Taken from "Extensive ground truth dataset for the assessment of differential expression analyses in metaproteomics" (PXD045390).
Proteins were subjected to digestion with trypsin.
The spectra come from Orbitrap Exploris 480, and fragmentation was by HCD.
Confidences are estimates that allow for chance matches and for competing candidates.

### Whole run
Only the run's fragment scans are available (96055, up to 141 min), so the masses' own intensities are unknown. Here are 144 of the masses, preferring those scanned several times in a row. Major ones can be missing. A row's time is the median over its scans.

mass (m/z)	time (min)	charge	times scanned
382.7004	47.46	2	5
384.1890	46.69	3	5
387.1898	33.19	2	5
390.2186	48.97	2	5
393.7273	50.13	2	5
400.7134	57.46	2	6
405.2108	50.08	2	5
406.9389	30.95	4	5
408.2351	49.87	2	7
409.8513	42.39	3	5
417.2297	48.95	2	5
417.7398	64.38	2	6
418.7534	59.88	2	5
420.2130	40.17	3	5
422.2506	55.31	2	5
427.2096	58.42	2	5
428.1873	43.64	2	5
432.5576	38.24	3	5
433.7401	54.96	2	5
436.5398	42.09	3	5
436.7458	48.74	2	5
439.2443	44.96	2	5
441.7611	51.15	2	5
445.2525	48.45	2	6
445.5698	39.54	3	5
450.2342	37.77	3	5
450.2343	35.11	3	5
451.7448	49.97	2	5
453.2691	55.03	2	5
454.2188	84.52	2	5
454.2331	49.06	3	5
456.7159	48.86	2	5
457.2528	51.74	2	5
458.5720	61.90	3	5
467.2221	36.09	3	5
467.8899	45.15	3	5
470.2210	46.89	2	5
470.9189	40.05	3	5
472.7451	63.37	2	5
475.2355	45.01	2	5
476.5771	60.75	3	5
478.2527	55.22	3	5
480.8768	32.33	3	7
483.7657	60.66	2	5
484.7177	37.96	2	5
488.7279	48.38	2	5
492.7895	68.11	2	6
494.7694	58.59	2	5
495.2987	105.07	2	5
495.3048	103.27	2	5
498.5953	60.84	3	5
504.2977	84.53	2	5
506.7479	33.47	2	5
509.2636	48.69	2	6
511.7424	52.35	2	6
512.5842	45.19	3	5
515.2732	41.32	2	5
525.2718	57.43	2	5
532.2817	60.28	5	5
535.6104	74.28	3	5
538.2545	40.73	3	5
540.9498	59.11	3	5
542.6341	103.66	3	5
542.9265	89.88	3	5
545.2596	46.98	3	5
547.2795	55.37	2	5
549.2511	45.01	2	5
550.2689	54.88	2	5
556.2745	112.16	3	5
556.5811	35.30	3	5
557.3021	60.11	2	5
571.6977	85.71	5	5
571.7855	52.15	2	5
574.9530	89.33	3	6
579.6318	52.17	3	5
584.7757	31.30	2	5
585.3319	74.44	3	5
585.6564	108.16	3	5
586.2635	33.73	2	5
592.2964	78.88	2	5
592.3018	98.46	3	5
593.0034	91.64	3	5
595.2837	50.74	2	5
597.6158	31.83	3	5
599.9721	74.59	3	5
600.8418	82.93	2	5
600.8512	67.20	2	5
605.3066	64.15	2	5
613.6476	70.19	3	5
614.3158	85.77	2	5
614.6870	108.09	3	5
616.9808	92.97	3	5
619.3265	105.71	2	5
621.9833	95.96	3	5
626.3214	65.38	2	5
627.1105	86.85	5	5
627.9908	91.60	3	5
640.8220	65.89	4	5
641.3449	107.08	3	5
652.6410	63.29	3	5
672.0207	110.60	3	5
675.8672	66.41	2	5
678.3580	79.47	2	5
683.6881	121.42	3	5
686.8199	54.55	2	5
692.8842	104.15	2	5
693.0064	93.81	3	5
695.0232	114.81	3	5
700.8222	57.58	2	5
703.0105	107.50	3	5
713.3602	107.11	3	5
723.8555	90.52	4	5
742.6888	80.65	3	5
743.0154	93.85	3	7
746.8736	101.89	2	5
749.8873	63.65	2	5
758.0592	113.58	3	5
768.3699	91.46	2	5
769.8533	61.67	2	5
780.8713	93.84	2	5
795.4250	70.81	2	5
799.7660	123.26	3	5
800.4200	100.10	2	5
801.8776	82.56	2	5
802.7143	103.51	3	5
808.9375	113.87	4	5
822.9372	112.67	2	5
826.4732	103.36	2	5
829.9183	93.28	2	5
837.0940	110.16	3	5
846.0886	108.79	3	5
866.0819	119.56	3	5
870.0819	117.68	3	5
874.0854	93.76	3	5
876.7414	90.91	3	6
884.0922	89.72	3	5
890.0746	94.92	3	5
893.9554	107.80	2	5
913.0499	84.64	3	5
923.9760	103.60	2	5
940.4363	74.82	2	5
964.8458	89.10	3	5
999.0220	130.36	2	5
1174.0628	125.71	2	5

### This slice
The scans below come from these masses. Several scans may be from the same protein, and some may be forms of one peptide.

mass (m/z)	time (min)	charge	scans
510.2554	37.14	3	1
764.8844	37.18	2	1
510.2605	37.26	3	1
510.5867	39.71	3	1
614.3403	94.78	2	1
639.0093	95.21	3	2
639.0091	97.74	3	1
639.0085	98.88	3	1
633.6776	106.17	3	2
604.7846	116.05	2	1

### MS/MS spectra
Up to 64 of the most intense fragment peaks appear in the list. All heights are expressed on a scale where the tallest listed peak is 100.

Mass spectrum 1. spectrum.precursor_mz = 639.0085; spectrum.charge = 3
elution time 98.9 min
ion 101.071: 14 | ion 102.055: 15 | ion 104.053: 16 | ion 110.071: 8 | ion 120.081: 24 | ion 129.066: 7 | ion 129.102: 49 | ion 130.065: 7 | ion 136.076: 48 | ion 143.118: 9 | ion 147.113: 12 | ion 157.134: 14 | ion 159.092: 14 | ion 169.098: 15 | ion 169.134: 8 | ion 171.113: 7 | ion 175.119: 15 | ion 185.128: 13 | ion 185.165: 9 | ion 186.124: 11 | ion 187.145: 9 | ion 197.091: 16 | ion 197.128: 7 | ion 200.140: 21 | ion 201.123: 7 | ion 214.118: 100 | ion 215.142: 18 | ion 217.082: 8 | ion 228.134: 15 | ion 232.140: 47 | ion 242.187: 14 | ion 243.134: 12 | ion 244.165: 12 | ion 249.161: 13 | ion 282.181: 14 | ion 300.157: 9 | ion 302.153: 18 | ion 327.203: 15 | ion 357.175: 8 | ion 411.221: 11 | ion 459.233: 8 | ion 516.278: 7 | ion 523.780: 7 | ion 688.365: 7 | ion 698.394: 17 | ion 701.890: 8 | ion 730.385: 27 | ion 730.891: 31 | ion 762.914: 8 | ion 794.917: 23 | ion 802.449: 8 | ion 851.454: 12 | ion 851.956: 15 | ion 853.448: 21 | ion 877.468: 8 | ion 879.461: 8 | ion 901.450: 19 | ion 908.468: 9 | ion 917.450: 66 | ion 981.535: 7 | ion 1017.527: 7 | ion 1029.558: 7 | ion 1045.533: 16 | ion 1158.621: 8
Proposed peptide: VNLEGMILKPNM(+15.99)VIDGR, probability 99%
From: Fructose-bisphosphate aldolase (E0H31_32060, A0A8G2IRW9, Rhizobium leguminosarum)
Annotation: 102.055 is Imm-E, 104.053 is Imm-M, 175.119 is y1, 186.124 is a2, 197.091 is b2-NH3, 200.140 is internal-NL-CO, 214.118 is b2, 228.134 is internal-NL, 232.140 is y2, 242.187 is internal-LK, 243.134 is internal-LE, 300.157 is internal-LEG, 302.153 is internal-GMI, 327.203 is b3, 357.175 is internal-NLE, 459.233 is y8²⁺, 698.394 is y13-CH4SO²⁺, 701.890 is y12²⁺, 730.385 is y13²⁺, 730.891 is y13²⁺ 13C, 762.914 is y14-CH4SO²⁺, 794.917 is y14²⁺, 851.454 is y15²⁺, 851.956 is y15²⁺ 13C, 853.448 is b8-NH3, 908.468 is y16²⁺, 917.450 is y8, 981.535 is b9-NH3, 1045.533 is y9, 1158.621 is y10

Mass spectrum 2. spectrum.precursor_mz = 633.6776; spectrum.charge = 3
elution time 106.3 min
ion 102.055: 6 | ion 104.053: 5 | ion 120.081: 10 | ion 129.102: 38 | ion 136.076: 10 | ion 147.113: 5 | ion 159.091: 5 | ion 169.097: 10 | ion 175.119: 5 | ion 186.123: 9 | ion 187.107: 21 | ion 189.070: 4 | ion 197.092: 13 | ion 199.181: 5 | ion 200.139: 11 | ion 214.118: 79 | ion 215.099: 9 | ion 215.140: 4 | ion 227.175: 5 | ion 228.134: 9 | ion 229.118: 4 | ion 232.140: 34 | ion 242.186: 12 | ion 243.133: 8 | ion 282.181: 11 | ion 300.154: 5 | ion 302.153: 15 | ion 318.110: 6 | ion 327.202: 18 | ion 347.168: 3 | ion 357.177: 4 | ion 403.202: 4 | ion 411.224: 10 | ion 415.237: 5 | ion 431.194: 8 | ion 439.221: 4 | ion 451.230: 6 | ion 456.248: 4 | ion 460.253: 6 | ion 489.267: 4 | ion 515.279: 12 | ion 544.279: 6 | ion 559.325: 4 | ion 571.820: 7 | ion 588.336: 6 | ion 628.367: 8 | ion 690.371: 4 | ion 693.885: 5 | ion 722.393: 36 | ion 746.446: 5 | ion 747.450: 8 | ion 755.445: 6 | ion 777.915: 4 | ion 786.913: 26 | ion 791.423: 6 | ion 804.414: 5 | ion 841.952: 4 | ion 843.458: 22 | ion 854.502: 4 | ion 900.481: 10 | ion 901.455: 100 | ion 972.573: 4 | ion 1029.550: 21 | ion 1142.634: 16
Compared with scan 1, this peptide measures about 15.99 Da lighter. Shared peaks include scan 1's b2, b3, y1 and y2. Moved by the same mass, divided by the ion's charge: scan 1's y8 to 901.455, y8²⁺ to 451.230, y9 to 1029.550, y10 to 1142.634, y12²⁺ to 693.885.
Proposed peptide: VNLEGMILKPNMVIDGR, probability 99%
From: Fructose-bisphosphate aldolase (E0H31_32060, A0A8G2IRW9, Rhizobium leguminosarum)
Annotation: 102.055 is Imm-E, 104.053 is Imm-M, 175.119 is y1, 186.123 is a2, 189.070 is internal-GM, 197.092 is b2-NH3, 199.181 is internal-IL-CO, 200.139 is internal-NL-CO, 214.118 is b2, 215.140 is internal-LE-CO, 227.175 is internal-IL, 228.134 is internal-NL, 229.118 is internal-ID, 232.140 is y2, 242.186 is internal-LK, 243.133 is internal-LE, 300.154 is internal-LEG, 302.153 is internal-GMI, 318.110 is internal-EGM, 327.202 is b3, 347.168 is y3, 357.177 is internal-NLE, 415.237 is internal-GMIL, 431.194 is internal-LEGM, 439.221 is b4-NH3, 451.230 is y8²⁺, 456.248 is b4, 460.253 is y4, 515.279 is y9²⁺, 559.325 is y5, 571.820 is y10²⁺, 628.367 is y11²⁺, 693.885 is y12²⁺, 722.393 is y13²⁺, 777.915 is y14-H2O²⁺, 786.913 is y14²⁺, 843.458 is y15²⁺, 900.481 is y16²⁺, 901.455 is y8, 1029.550 is y9, 1142.634 is y10

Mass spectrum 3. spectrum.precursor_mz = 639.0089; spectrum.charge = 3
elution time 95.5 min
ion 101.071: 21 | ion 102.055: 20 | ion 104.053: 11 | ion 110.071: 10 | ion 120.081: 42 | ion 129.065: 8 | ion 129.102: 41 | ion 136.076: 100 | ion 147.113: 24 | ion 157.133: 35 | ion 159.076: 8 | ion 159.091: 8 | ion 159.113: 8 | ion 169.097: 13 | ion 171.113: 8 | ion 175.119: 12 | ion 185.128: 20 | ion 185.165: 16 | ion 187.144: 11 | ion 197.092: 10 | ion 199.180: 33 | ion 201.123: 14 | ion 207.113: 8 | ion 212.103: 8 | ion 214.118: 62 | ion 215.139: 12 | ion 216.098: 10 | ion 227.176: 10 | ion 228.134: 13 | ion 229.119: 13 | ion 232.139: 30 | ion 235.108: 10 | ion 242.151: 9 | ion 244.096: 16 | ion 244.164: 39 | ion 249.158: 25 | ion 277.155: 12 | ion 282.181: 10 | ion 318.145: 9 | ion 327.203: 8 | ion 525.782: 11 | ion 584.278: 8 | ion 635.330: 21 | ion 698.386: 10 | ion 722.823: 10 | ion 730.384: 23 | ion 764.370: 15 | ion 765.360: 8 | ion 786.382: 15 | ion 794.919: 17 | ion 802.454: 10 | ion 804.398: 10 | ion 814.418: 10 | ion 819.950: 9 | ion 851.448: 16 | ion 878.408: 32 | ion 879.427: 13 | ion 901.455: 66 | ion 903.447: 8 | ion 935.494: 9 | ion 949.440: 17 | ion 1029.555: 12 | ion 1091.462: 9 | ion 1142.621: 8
Same precursor as scan 1, but 3 min earlier. A modification may sit on another residue here, which would move the fragments between the two sites. Recurring here: that scan's b2, b3, y1, y2, y13²⁺, y14²⁺ and y15²⁺.
Proposed peptide: VNLEGM(+15.99)ILKPNMVIDGR, probability 99%
From: Fructose-bisphosphate aldolase (E0H31_32060, A0A8G2IRW9, Rhizobium leguminosarum)
Annotation: 102.055 is Imm-E, 104.053 is Imm-M, 175.119 is y1, 197.092 is b2-NH3, 214.118 is b2, 232.139 is y2, 327.203 is b3, 730.384 is y13²⁺, 786.382 is y7-H2O, 794.919 is y14²⁺, 804.398 is y7, 851.448 is y15²⁺, 901.455 is y8, 1029.555 is y9, 1142.621 is y10

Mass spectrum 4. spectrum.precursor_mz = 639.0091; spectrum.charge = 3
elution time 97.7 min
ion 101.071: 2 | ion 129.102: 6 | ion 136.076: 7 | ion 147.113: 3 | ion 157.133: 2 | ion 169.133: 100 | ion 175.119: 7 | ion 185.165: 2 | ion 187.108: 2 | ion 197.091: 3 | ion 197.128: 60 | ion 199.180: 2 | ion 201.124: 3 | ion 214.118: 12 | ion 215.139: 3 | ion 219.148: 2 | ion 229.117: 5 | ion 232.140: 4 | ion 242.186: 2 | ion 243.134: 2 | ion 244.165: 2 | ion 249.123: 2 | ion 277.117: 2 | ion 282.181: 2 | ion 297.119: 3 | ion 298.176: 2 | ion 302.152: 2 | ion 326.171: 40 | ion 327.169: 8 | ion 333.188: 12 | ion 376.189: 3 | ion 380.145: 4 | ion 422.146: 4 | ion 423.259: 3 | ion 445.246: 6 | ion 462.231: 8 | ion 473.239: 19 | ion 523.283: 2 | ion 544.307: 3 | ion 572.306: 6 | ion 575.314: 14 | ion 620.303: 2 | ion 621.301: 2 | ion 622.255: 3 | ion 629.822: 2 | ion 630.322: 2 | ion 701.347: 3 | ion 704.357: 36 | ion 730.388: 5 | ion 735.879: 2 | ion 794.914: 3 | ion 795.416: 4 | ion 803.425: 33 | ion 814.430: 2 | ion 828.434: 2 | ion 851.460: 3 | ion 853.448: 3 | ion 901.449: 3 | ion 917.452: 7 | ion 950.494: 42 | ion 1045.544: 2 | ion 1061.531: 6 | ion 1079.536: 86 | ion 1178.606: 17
Same precursor as scan 3, but 2 min later. A modification may sit on another residue here, which would move the fragments between the two sites. The peaks in common include scan 3's b2, y1, y2, y13²⁺, y14²⁺ and y15²⁺.
Proposed peptide: VNLEGMILKPNM(+15.99)VIDGR, probability 90%
From: Fructose-bisphosphate aldolase (E0H31_32060, A0A8G2IRW9, Rhizobium leguminosarum)
Annotation: 175.119 is y1, 197.091 is b2-NH3, 214.118 is b2, 232.140 is y2, 523.283 is y9²⁺, 730.388 is y13²⁺, 794.914 is y14²⁺, 795.416 is y14²⁺ 13C, 851.460 is y15²⁺, 853.448 is b8-NH3, 917.452 is y8, 1045.544 is y9

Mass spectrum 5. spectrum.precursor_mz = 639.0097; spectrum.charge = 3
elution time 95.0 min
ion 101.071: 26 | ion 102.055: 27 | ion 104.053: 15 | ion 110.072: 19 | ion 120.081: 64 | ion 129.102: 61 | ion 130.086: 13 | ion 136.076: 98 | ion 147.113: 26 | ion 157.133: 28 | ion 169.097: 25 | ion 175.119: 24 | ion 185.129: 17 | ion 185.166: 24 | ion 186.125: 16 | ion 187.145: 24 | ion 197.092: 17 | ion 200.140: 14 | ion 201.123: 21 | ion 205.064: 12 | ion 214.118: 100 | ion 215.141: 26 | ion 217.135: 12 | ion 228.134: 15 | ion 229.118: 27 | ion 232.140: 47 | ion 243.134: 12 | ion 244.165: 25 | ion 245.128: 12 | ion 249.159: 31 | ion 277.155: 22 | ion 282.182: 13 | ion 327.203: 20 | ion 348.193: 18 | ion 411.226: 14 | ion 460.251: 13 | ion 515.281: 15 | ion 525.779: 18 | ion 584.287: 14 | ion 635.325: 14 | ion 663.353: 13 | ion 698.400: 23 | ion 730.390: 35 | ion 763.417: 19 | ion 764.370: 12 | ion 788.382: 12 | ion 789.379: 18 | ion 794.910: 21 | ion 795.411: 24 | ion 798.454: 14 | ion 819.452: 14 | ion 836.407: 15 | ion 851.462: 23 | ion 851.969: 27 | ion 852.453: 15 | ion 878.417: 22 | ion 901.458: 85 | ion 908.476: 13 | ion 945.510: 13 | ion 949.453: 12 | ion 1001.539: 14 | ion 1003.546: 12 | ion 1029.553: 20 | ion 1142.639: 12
The same precursor as scan 4, but 3 min earlier. A modification may sit on another residue here, which would move the fragments between the two sites. The peaks in common include that scan's b2, y1, y2, y13²⁺, y14²⁺ and y15²⁺.
Proposed peptide: VNLEGM(+15.99)ILKPNMVIDGR, probability 99%
From: Fructose-bisphosphate aldolase (E0H31_32060, A0A8G2IRW9, Rhizobium leguminosarum)
Annotation: 102.055 is Imm-E, 104.053 is Imm-M, 175.119 is y1, 186.125 is a2, 197.092 is b2-NH3, 214.118 is b2, 232.140 is y2, 327.203 is b3, 460.251 is y4, 515.281 is y9²⁺, 730.390 is y13²⁺, 794.910 is y14²⁺, 795.411 is y14²⁺ 13C, 819.452 is y15-CH4SO²⁺, 851.462 is y15²⁺, 851.969 is y15²⁺ 13C, 901.458 is y8, 908.476 is y16²⁺, 1029.553 is y9, 1142.639 is y10
Likely interfering peptide: ALQEQFSYANEM(+15.99)MIPK (3+), giving 147.113 is y1, 185.129 is b2, 244.165 is y2, 635.325 is y5, 764.370 is y6, 878.417 is y7, 949.453 is y8

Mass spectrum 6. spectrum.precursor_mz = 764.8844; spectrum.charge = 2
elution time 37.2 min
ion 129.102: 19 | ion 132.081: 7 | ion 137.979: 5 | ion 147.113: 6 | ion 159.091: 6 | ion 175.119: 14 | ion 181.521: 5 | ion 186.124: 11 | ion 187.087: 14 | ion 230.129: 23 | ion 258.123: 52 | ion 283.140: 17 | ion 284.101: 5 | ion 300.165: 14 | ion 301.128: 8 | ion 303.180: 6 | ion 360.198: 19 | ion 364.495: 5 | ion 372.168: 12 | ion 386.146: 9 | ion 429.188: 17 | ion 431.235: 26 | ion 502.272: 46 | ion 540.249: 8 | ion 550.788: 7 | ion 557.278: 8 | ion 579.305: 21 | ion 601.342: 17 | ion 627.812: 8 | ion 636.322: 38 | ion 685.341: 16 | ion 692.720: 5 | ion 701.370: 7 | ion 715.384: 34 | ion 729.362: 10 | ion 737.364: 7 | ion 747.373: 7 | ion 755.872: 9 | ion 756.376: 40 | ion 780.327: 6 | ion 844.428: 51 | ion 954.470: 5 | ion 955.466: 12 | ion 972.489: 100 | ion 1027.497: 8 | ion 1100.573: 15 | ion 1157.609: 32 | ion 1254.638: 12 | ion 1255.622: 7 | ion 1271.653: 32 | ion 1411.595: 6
Proposed peptide: AWNGKQENVAAGQR, probability 99%
From: Fructose-bisphosphate aldolase (E0H31_32060, A0A8G2IRW9, Rhizobium leguminosarum)
Annotation: 159.091 is Imm-W, 175.119 is y1, 186.124 is internal-GK, 230.129 is a2, 258.123 is b2, 300.165 is internal-NGK, 301.128 is internal-WN, 303.180 is y2, 360.198 is y3, 372.168 is b3, 429.188 is b4, 431.235 is y4, 502.272 is y5, 540.249 is b5-NH3, 550.788 is y10²⁺, 557.278 is b5, 579.305 is y11²⁺, 601.342 is y6, 627.812 is y12-NH3²⁺, 636.322 is y12²⁺, 685.341 is b6, 715.384 is y7, 729.362 is y13²⁺, 755.872 is p-H2O²⁺, 756.376 is p-NH3²⁺, 844.428 is y8, 954.470 is y9-H2O, 955.466 is y9-NH3, 972.489 is y9, 1027.497 is b9, 1100.573 is y10, 1157.609 is y11, 1271.653 is y12

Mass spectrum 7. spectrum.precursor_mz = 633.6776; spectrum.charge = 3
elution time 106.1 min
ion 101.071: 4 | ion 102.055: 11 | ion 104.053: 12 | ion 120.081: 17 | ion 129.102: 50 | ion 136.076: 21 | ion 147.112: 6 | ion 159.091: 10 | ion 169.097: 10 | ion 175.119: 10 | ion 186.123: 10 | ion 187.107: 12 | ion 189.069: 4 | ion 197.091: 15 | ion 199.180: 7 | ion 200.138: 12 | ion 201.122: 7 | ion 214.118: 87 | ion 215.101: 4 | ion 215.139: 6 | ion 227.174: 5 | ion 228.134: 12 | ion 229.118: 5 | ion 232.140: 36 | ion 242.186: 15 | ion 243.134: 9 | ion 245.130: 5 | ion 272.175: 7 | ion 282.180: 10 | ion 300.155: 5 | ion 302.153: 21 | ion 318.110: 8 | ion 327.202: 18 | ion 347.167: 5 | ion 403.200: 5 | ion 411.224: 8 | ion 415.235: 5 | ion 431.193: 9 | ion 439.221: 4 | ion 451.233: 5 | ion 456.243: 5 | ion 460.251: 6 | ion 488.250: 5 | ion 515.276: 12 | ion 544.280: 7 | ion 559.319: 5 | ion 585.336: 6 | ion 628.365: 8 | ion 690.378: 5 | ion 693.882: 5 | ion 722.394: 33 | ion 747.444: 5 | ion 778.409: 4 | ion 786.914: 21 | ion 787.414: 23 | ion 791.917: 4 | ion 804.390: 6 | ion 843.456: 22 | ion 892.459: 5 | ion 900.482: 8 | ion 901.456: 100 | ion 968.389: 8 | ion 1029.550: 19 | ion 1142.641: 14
The same precursor as scan 2 and at about the same time. The peaks in common include scan 2's y9²⁺, y10, y11²⁺, y12²⁺, y13²⁺, y14²⁺, y15²⁺ and y16²⁺.
Proposed peptide: VNLEGMILKPNMVIDGR, probability 99%
From: Fructose-bisphosphate aldolase (E0H31_32060, A0A8G2IRW9, Rhizobium leguminosarum)
Annotation: 102.055 is Imm-E, 104.053 is Imm-M, 175.119 is y1, 186.123 is a2, 189.069 is internal-GM, 197.091 is b2-NH3, 199.180 is internal-IL-CO, 200.138 is internal-NL-CO, 201.122 is internal-ID-CO, 214.118 is b2, 215.139 is internal-LE-CO, 227.174 is internal-IL, 228.134 is internal-NL, 229.118 is internal-ID, 232.140 is y2, 242.186 is internal-LK, 243.134 is internal-LE, 245.130 is internal-MI, 300.155 is internal-LEG, 302.153 is internal-GMI, 318.110 is internal-EGM, 327.202 is b3, 347.167 is y3, 415.235 is internal-GMIL, 431.193 is internal-LEGM, 439.221 is b4-NH3, 451.233 is y8²⁺, 456.243 is b4, 460.251 is y4, 515.276 is y9²⁺, 559.319 is y5, 628.365 is y11²⁺, 693.882 is y12²⁺, 722.394 is y13²⁺, 778.409 is y14-NH3²⁺, 786.914 is y14²⁺, 787.414 is y14²⁺ 13C, 843.456 is y15²⁺, 900.482 is y16²⁺, 901.456 is y8, 1029.550 is y9, 1142.641 is y10

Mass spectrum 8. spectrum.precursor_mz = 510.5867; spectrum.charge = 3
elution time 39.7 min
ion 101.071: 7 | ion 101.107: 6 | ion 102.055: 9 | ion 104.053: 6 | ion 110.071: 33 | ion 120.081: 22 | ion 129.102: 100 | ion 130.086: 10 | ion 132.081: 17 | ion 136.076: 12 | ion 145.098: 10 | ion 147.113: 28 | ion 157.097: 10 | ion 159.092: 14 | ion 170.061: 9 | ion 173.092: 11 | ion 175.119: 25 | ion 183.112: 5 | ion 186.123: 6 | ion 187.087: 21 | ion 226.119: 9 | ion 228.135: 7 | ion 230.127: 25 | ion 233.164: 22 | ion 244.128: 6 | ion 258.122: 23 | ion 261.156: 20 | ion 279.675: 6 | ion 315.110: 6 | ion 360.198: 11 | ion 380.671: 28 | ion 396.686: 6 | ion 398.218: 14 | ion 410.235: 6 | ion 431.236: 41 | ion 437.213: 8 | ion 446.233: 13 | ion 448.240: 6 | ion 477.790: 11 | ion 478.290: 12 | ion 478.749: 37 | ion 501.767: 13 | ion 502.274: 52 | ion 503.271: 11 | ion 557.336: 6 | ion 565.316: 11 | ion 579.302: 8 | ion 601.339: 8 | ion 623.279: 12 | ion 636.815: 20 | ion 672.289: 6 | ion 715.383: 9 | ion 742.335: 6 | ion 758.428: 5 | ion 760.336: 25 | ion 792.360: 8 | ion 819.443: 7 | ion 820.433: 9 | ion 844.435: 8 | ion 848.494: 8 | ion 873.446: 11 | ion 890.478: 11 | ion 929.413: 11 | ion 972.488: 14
Relative to scan 6, the neutral mass is about 0.98 Da heavier. The peaks in common include that scan's y3, y4, y5, y6, y7, y8, y9 and y11²⁺. Shifted by that mass, divided by the ion's charge: scan 6's y12²⁺ to 636.815.
Proposed peptide: AWN(+0.98)GKQENVAAGQR, probability 99%
From: Fructose-bisphosphate aldolase (E0H31_32060, A0A8G2IRW9, Rhizobium leguminosarum)
Annotation: 101.071 is Imm-Q, 101.107 is Imm-K, 102.055 is Imm-E, 159.092 is Imm-W, 175.119 is y1, 230.127 is a2, 258.122 is b2, 360.198 is y3, 431.236 is y4, 502.274 is y5, 579.302 is y11²⁺, 601.339 is y6, 636.815 is y12²⁺, 715.383 is y7, 844.435 is y8, 929.413 is b8, 972.488 is y9

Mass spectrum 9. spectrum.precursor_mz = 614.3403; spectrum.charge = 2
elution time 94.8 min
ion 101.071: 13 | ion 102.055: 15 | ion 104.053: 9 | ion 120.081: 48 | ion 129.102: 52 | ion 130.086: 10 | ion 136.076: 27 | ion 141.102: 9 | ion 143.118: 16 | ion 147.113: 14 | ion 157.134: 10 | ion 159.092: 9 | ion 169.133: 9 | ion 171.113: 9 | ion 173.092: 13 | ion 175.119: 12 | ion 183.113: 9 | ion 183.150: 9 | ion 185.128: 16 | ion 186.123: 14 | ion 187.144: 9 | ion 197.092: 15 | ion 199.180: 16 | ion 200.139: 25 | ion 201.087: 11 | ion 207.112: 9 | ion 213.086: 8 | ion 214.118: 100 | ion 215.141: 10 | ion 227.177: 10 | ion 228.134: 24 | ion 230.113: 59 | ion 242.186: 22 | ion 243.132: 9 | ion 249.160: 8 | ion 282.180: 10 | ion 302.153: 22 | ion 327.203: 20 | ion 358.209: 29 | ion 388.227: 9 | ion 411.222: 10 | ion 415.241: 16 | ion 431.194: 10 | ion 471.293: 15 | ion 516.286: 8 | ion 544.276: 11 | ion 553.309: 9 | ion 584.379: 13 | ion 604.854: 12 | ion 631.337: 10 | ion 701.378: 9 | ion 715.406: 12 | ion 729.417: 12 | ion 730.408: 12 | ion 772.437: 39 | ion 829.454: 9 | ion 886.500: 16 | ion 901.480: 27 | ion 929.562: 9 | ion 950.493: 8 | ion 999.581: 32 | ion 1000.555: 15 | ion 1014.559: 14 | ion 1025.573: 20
Compared with scan 2, the neutral mass is about 671.34 Da lighter. Recurring here: that scan's b2 and b3. Shifted by that mass: that scan's y8 to 230.113 (y2 here), y9 to 358.209 (y3 here), y10 to 471.293 (y4 here).
Proposed peptide: VNLEGMILKPN, probability 99%
From: Fructose-bisphosphate aldolase (E0H31_32060, A0A8G2IRW9, Rhizobium leguminosarum)
Annotation: 102.055 is Imm-E, 104.053 is Imm-M, 186.123 is a2, 197.092 is b2-NH3, 213.086 is y2-NH3, 214.118 is b2, 230.113 is y2, 302.153 is internal-GMI, 327.203 is b3, 358.209 is y3, 431.194 is internal-LEGM, 471.293 is y4, 584.379 is y5, 715.406 is y6, 772.437 is y7, 901.480 is y8, 1014.559 is y9

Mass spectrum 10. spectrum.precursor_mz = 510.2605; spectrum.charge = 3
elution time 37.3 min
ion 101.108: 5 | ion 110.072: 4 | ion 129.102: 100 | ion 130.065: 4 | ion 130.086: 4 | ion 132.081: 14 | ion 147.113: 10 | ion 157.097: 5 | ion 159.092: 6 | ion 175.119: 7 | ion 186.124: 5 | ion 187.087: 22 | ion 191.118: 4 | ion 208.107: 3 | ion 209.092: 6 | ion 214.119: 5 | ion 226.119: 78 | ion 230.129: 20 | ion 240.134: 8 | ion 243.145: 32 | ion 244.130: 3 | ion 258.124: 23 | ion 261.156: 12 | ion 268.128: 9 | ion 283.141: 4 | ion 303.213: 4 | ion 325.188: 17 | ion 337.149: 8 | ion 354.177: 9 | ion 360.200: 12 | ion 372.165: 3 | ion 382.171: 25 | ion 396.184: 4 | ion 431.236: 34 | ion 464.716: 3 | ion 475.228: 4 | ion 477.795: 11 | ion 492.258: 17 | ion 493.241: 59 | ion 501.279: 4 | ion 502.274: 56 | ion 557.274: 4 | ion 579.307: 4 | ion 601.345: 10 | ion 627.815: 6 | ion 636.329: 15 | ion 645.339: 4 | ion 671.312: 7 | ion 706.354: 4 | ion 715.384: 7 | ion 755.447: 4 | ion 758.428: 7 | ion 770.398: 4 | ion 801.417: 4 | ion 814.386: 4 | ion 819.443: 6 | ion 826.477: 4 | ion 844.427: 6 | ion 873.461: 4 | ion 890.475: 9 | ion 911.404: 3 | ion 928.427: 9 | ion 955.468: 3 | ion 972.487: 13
Same neutral mass as scan 6, at another charge and at about the same time. Shared peaks include scan 6's y4, y5, y6, y7, y8, y9, y11²⁺ and y12²⁺.
Proposed peptide: AWNGKQENVAAGQR, probability 99%
From: Fructose-bisphosphate aldolase (E0H31_32060, A0A8G2IRW9, Rhizobium leguminosarum)
Annotation: 101.108 is Imm-K, 159.092 is Imm-W, 175.119 is y1, 230.129 is a2, 258.124 is b2, 360.200 is y3, 372.165 is b3, 431.236 is y4, 464.716 is b8²⁺, 502.274 is y5, 579.307 is y11²⁺, 601.345 is y6, 627.815 is y12-NH3²⁺, 636.329 is y12²⁺, 715.384 is y7, 814.386 is b7, 844.427 is y8, 911.404 is b8-NH3, 928.427 is b8, 955.468 is y9-NH3, 972.487 is y9
Likely interfering peptide: KALNM(+15.99)AINK (2+), giving 147.113 is y1, 261.156 is y2, 645.339 is b6, 706.354 is y6, 758.428 is b7, 819.443 is y7, 890.475 is y8

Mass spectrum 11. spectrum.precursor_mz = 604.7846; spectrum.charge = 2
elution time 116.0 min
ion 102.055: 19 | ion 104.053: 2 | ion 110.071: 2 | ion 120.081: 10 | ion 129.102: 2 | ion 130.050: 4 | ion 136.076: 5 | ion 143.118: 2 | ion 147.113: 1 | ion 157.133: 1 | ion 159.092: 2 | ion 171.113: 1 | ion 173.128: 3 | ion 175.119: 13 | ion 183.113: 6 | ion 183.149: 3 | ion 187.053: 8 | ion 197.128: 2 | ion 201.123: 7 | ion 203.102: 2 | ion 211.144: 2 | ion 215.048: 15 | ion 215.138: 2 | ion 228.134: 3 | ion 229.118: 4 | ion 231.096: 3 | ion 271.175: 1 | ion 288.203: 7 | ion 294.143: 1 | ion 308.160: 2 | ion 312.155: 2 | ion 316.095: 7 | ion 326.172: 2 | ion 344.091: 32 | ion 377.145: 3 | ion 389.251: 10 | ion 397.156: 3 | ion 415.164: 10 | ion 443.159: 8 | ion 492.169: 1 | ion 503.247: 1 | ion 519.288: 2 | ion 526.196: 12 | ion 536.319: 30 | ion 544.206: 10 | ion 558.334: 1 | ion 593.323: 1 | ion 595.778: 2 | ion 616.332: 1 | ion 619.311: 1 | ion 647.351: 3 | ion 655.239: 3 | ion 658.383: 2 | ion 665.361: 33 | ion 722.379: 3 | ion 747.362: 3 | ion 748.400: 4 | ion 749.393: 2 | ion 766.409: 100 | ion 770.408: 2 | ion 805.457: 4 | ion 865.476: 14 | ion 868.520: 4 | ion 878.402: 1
Proposed peptide: C(+39.99)AEVTEFTLR, probability 75%; alternatively another sequence or form, probability 25%
From: Fructose-bisphosphate aldolase (E0H31_32060, A0A8G2IRW9, Rhizobium leguminosarum), if the peptide is right
Annotation: 102.055 is Imm-E, 120.081 is Imm-F, 173.128 is internal-VT-CO, 175.119 is y1, 183.113 is internal-VT-H2O, 187.053 is a2, 197.128 is internal-TL-H2O, 201.123 is internal-VT, 203.102 is internal-TE-CO, 215.048 is b2, 215.138 is internal-TL, 229.118 is internal-EV, 231.096 is internal-TE, 271.175 is y2-NH3, 288.203 is y2, 316.095 is a3, 344.091 is b3, 389.251 is y3, 415.164 is a4, 443.159 is b4, 519.288 is y4-NH3, 526.196 is b5-H2O, 536.319 is y4, 544.206 is b5, 595.778 is p-H2O²⁺, 647.351 is y5-H2O, 655.239 is b6-H2O, 665.361 is y5, 748.400 is y6-H2O, 766.409 is y6, 865.476 is y7

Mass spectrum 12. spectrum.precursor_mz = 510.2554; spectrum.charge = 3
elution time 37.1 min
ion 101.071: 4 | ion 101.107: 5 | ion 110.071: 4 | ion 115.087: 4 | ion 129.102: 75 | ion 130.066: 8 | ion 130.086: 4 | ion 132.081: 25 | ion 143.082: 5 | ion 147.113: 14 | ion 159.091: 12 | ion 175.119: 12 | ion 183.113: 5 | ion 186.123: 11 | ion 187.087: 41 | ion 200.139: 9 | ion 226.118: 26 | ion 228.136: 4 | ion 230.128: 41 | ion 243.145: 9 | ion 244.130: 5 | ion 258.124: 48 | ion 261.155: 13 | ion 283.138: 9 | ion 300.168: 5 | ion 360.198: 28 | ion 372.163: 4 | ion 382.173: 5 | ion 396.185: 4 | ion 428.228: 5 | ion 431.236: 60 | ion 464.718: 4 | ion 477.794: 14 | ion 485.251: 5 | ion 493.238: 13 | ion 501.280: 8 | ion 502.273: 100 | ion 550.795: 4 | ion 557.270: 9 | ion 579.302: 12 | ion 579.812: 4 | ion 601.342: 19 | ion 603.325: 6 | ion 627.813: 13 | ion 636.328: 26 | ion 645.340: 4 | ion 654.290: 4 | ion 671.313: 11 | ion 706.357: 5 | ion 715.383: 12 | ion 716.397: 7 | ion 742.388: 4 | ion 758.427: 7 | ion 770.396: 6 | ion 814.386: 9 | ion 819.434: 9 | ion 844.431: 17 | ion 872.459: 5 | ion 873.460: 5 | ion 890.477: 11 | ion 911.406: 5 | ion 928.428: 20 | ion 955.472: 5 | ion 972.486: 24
The same neutral mass as scan 6, at another charge and at about the same time. Recurring here: scan 6's y5, y6, y7, y8, y9, y10²⁺, y11²⁺ and y12²⁺.
Proposed peptide: AWNGKQENVAAGQR, probability 90%
From: Fructose-bisphosphate aldolase (E0H31_32060, A0A8G2IRW9, Rhizobium leguminosarum)
Annotation: 101.071 is Imm-Q, 101.107 is Imm-K, 115.087 is internal-AA-CO, 143.082 is internal-AA, 159.091 is Imm-W, 175.119 is y1, 186.123 is internal-GK, 230.128 is a2, 258.124 is b2, 300.168 is internal-NGK, 360.198 is y3, 372.163 is b3, 428.228 is internal-NGKQ, 431.236 is y4, 464.718 is b8²⁺, 485.251 is y5-NH3, 502.273 is y5, 550.795 is y10²⁺, 579.302 is y11²⁺, 601.342 is y6, 627.813 is y12-NH3²⁺, 636.328 is y12²⁺, 715.383 is y7, 814.386 is b7, 844.431 is y8, 911.406 is b8-NH3, 928.428 is b8, 972.486 is y9
Likely interfering peptide: KALNM(+15.99)AINK (2+), giving 147.113 is y1, 200.139 is b2, 261.155 is y2, 645.340 is b6, 706.357 is y6, 758.427 is b7, 819.434 is y7, 890.477 is y8

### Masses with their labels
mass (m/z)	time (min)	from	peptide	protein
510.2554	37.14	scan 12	AWNGKQENVAAGQR	Fructose-bisphosphate aldolase (A0A8G2IRW9)
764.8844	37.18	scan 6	AWNGKQENVAAGQR	Fructose-bisphosphate aldolase (A0A8G2IRW9)
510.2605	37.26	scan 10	AWNGKQENVAAGQR	Fructose-bisphosphate aldolase (A0A8G2IRW9)
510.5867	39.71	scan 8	AWN(+0.98)GKQENVAAGQR	Fructose-bisphosphate aldolase (A0A8G2IRW9)
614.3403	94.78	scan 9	VNLEGMILKPN	Fructose-bisphosphate aldolase (A0A8G2IRW9)
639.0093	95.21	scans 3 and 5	VNLEGM(+15.99)ILKPNMVIDGR	Fructose-bisphosphate aldolase (A0A8G2IRW9)
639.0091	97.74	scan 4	VNLEGMILKPNM(+15.99)VIDGR	Fructose-bisphosphate aldolase (A0A8G2IRW9)
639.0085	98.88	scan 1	VNLEGMILKPNM(+15.99)VIDGR	Fructose-bisphosphate aldolase (A0A8G2IRW9)
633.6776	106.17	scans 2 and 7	VNLEGMILKPNMVIDGR	Fructose-bisphosphate aldolase (A0A8G2IRW9)
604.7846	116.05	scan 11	C(+39.99)AEVTEFTLR (uncertain)	Fructose-bisphosphate aldolase (A0A8G2IRW9), if the peptide is right

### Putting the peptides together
- Scans 1, 2, 3, 4, 5, 6, 7, 8, 9, 10 and 12: 3 peptides of Fructose-bisphosphate aldolase (E0H31_32060, A0A8G2IRW9, Rhizobium leguminosarum). These scans cover residues 214-230 and 303-316 of its 341 residues. Scan 11 may belong here too.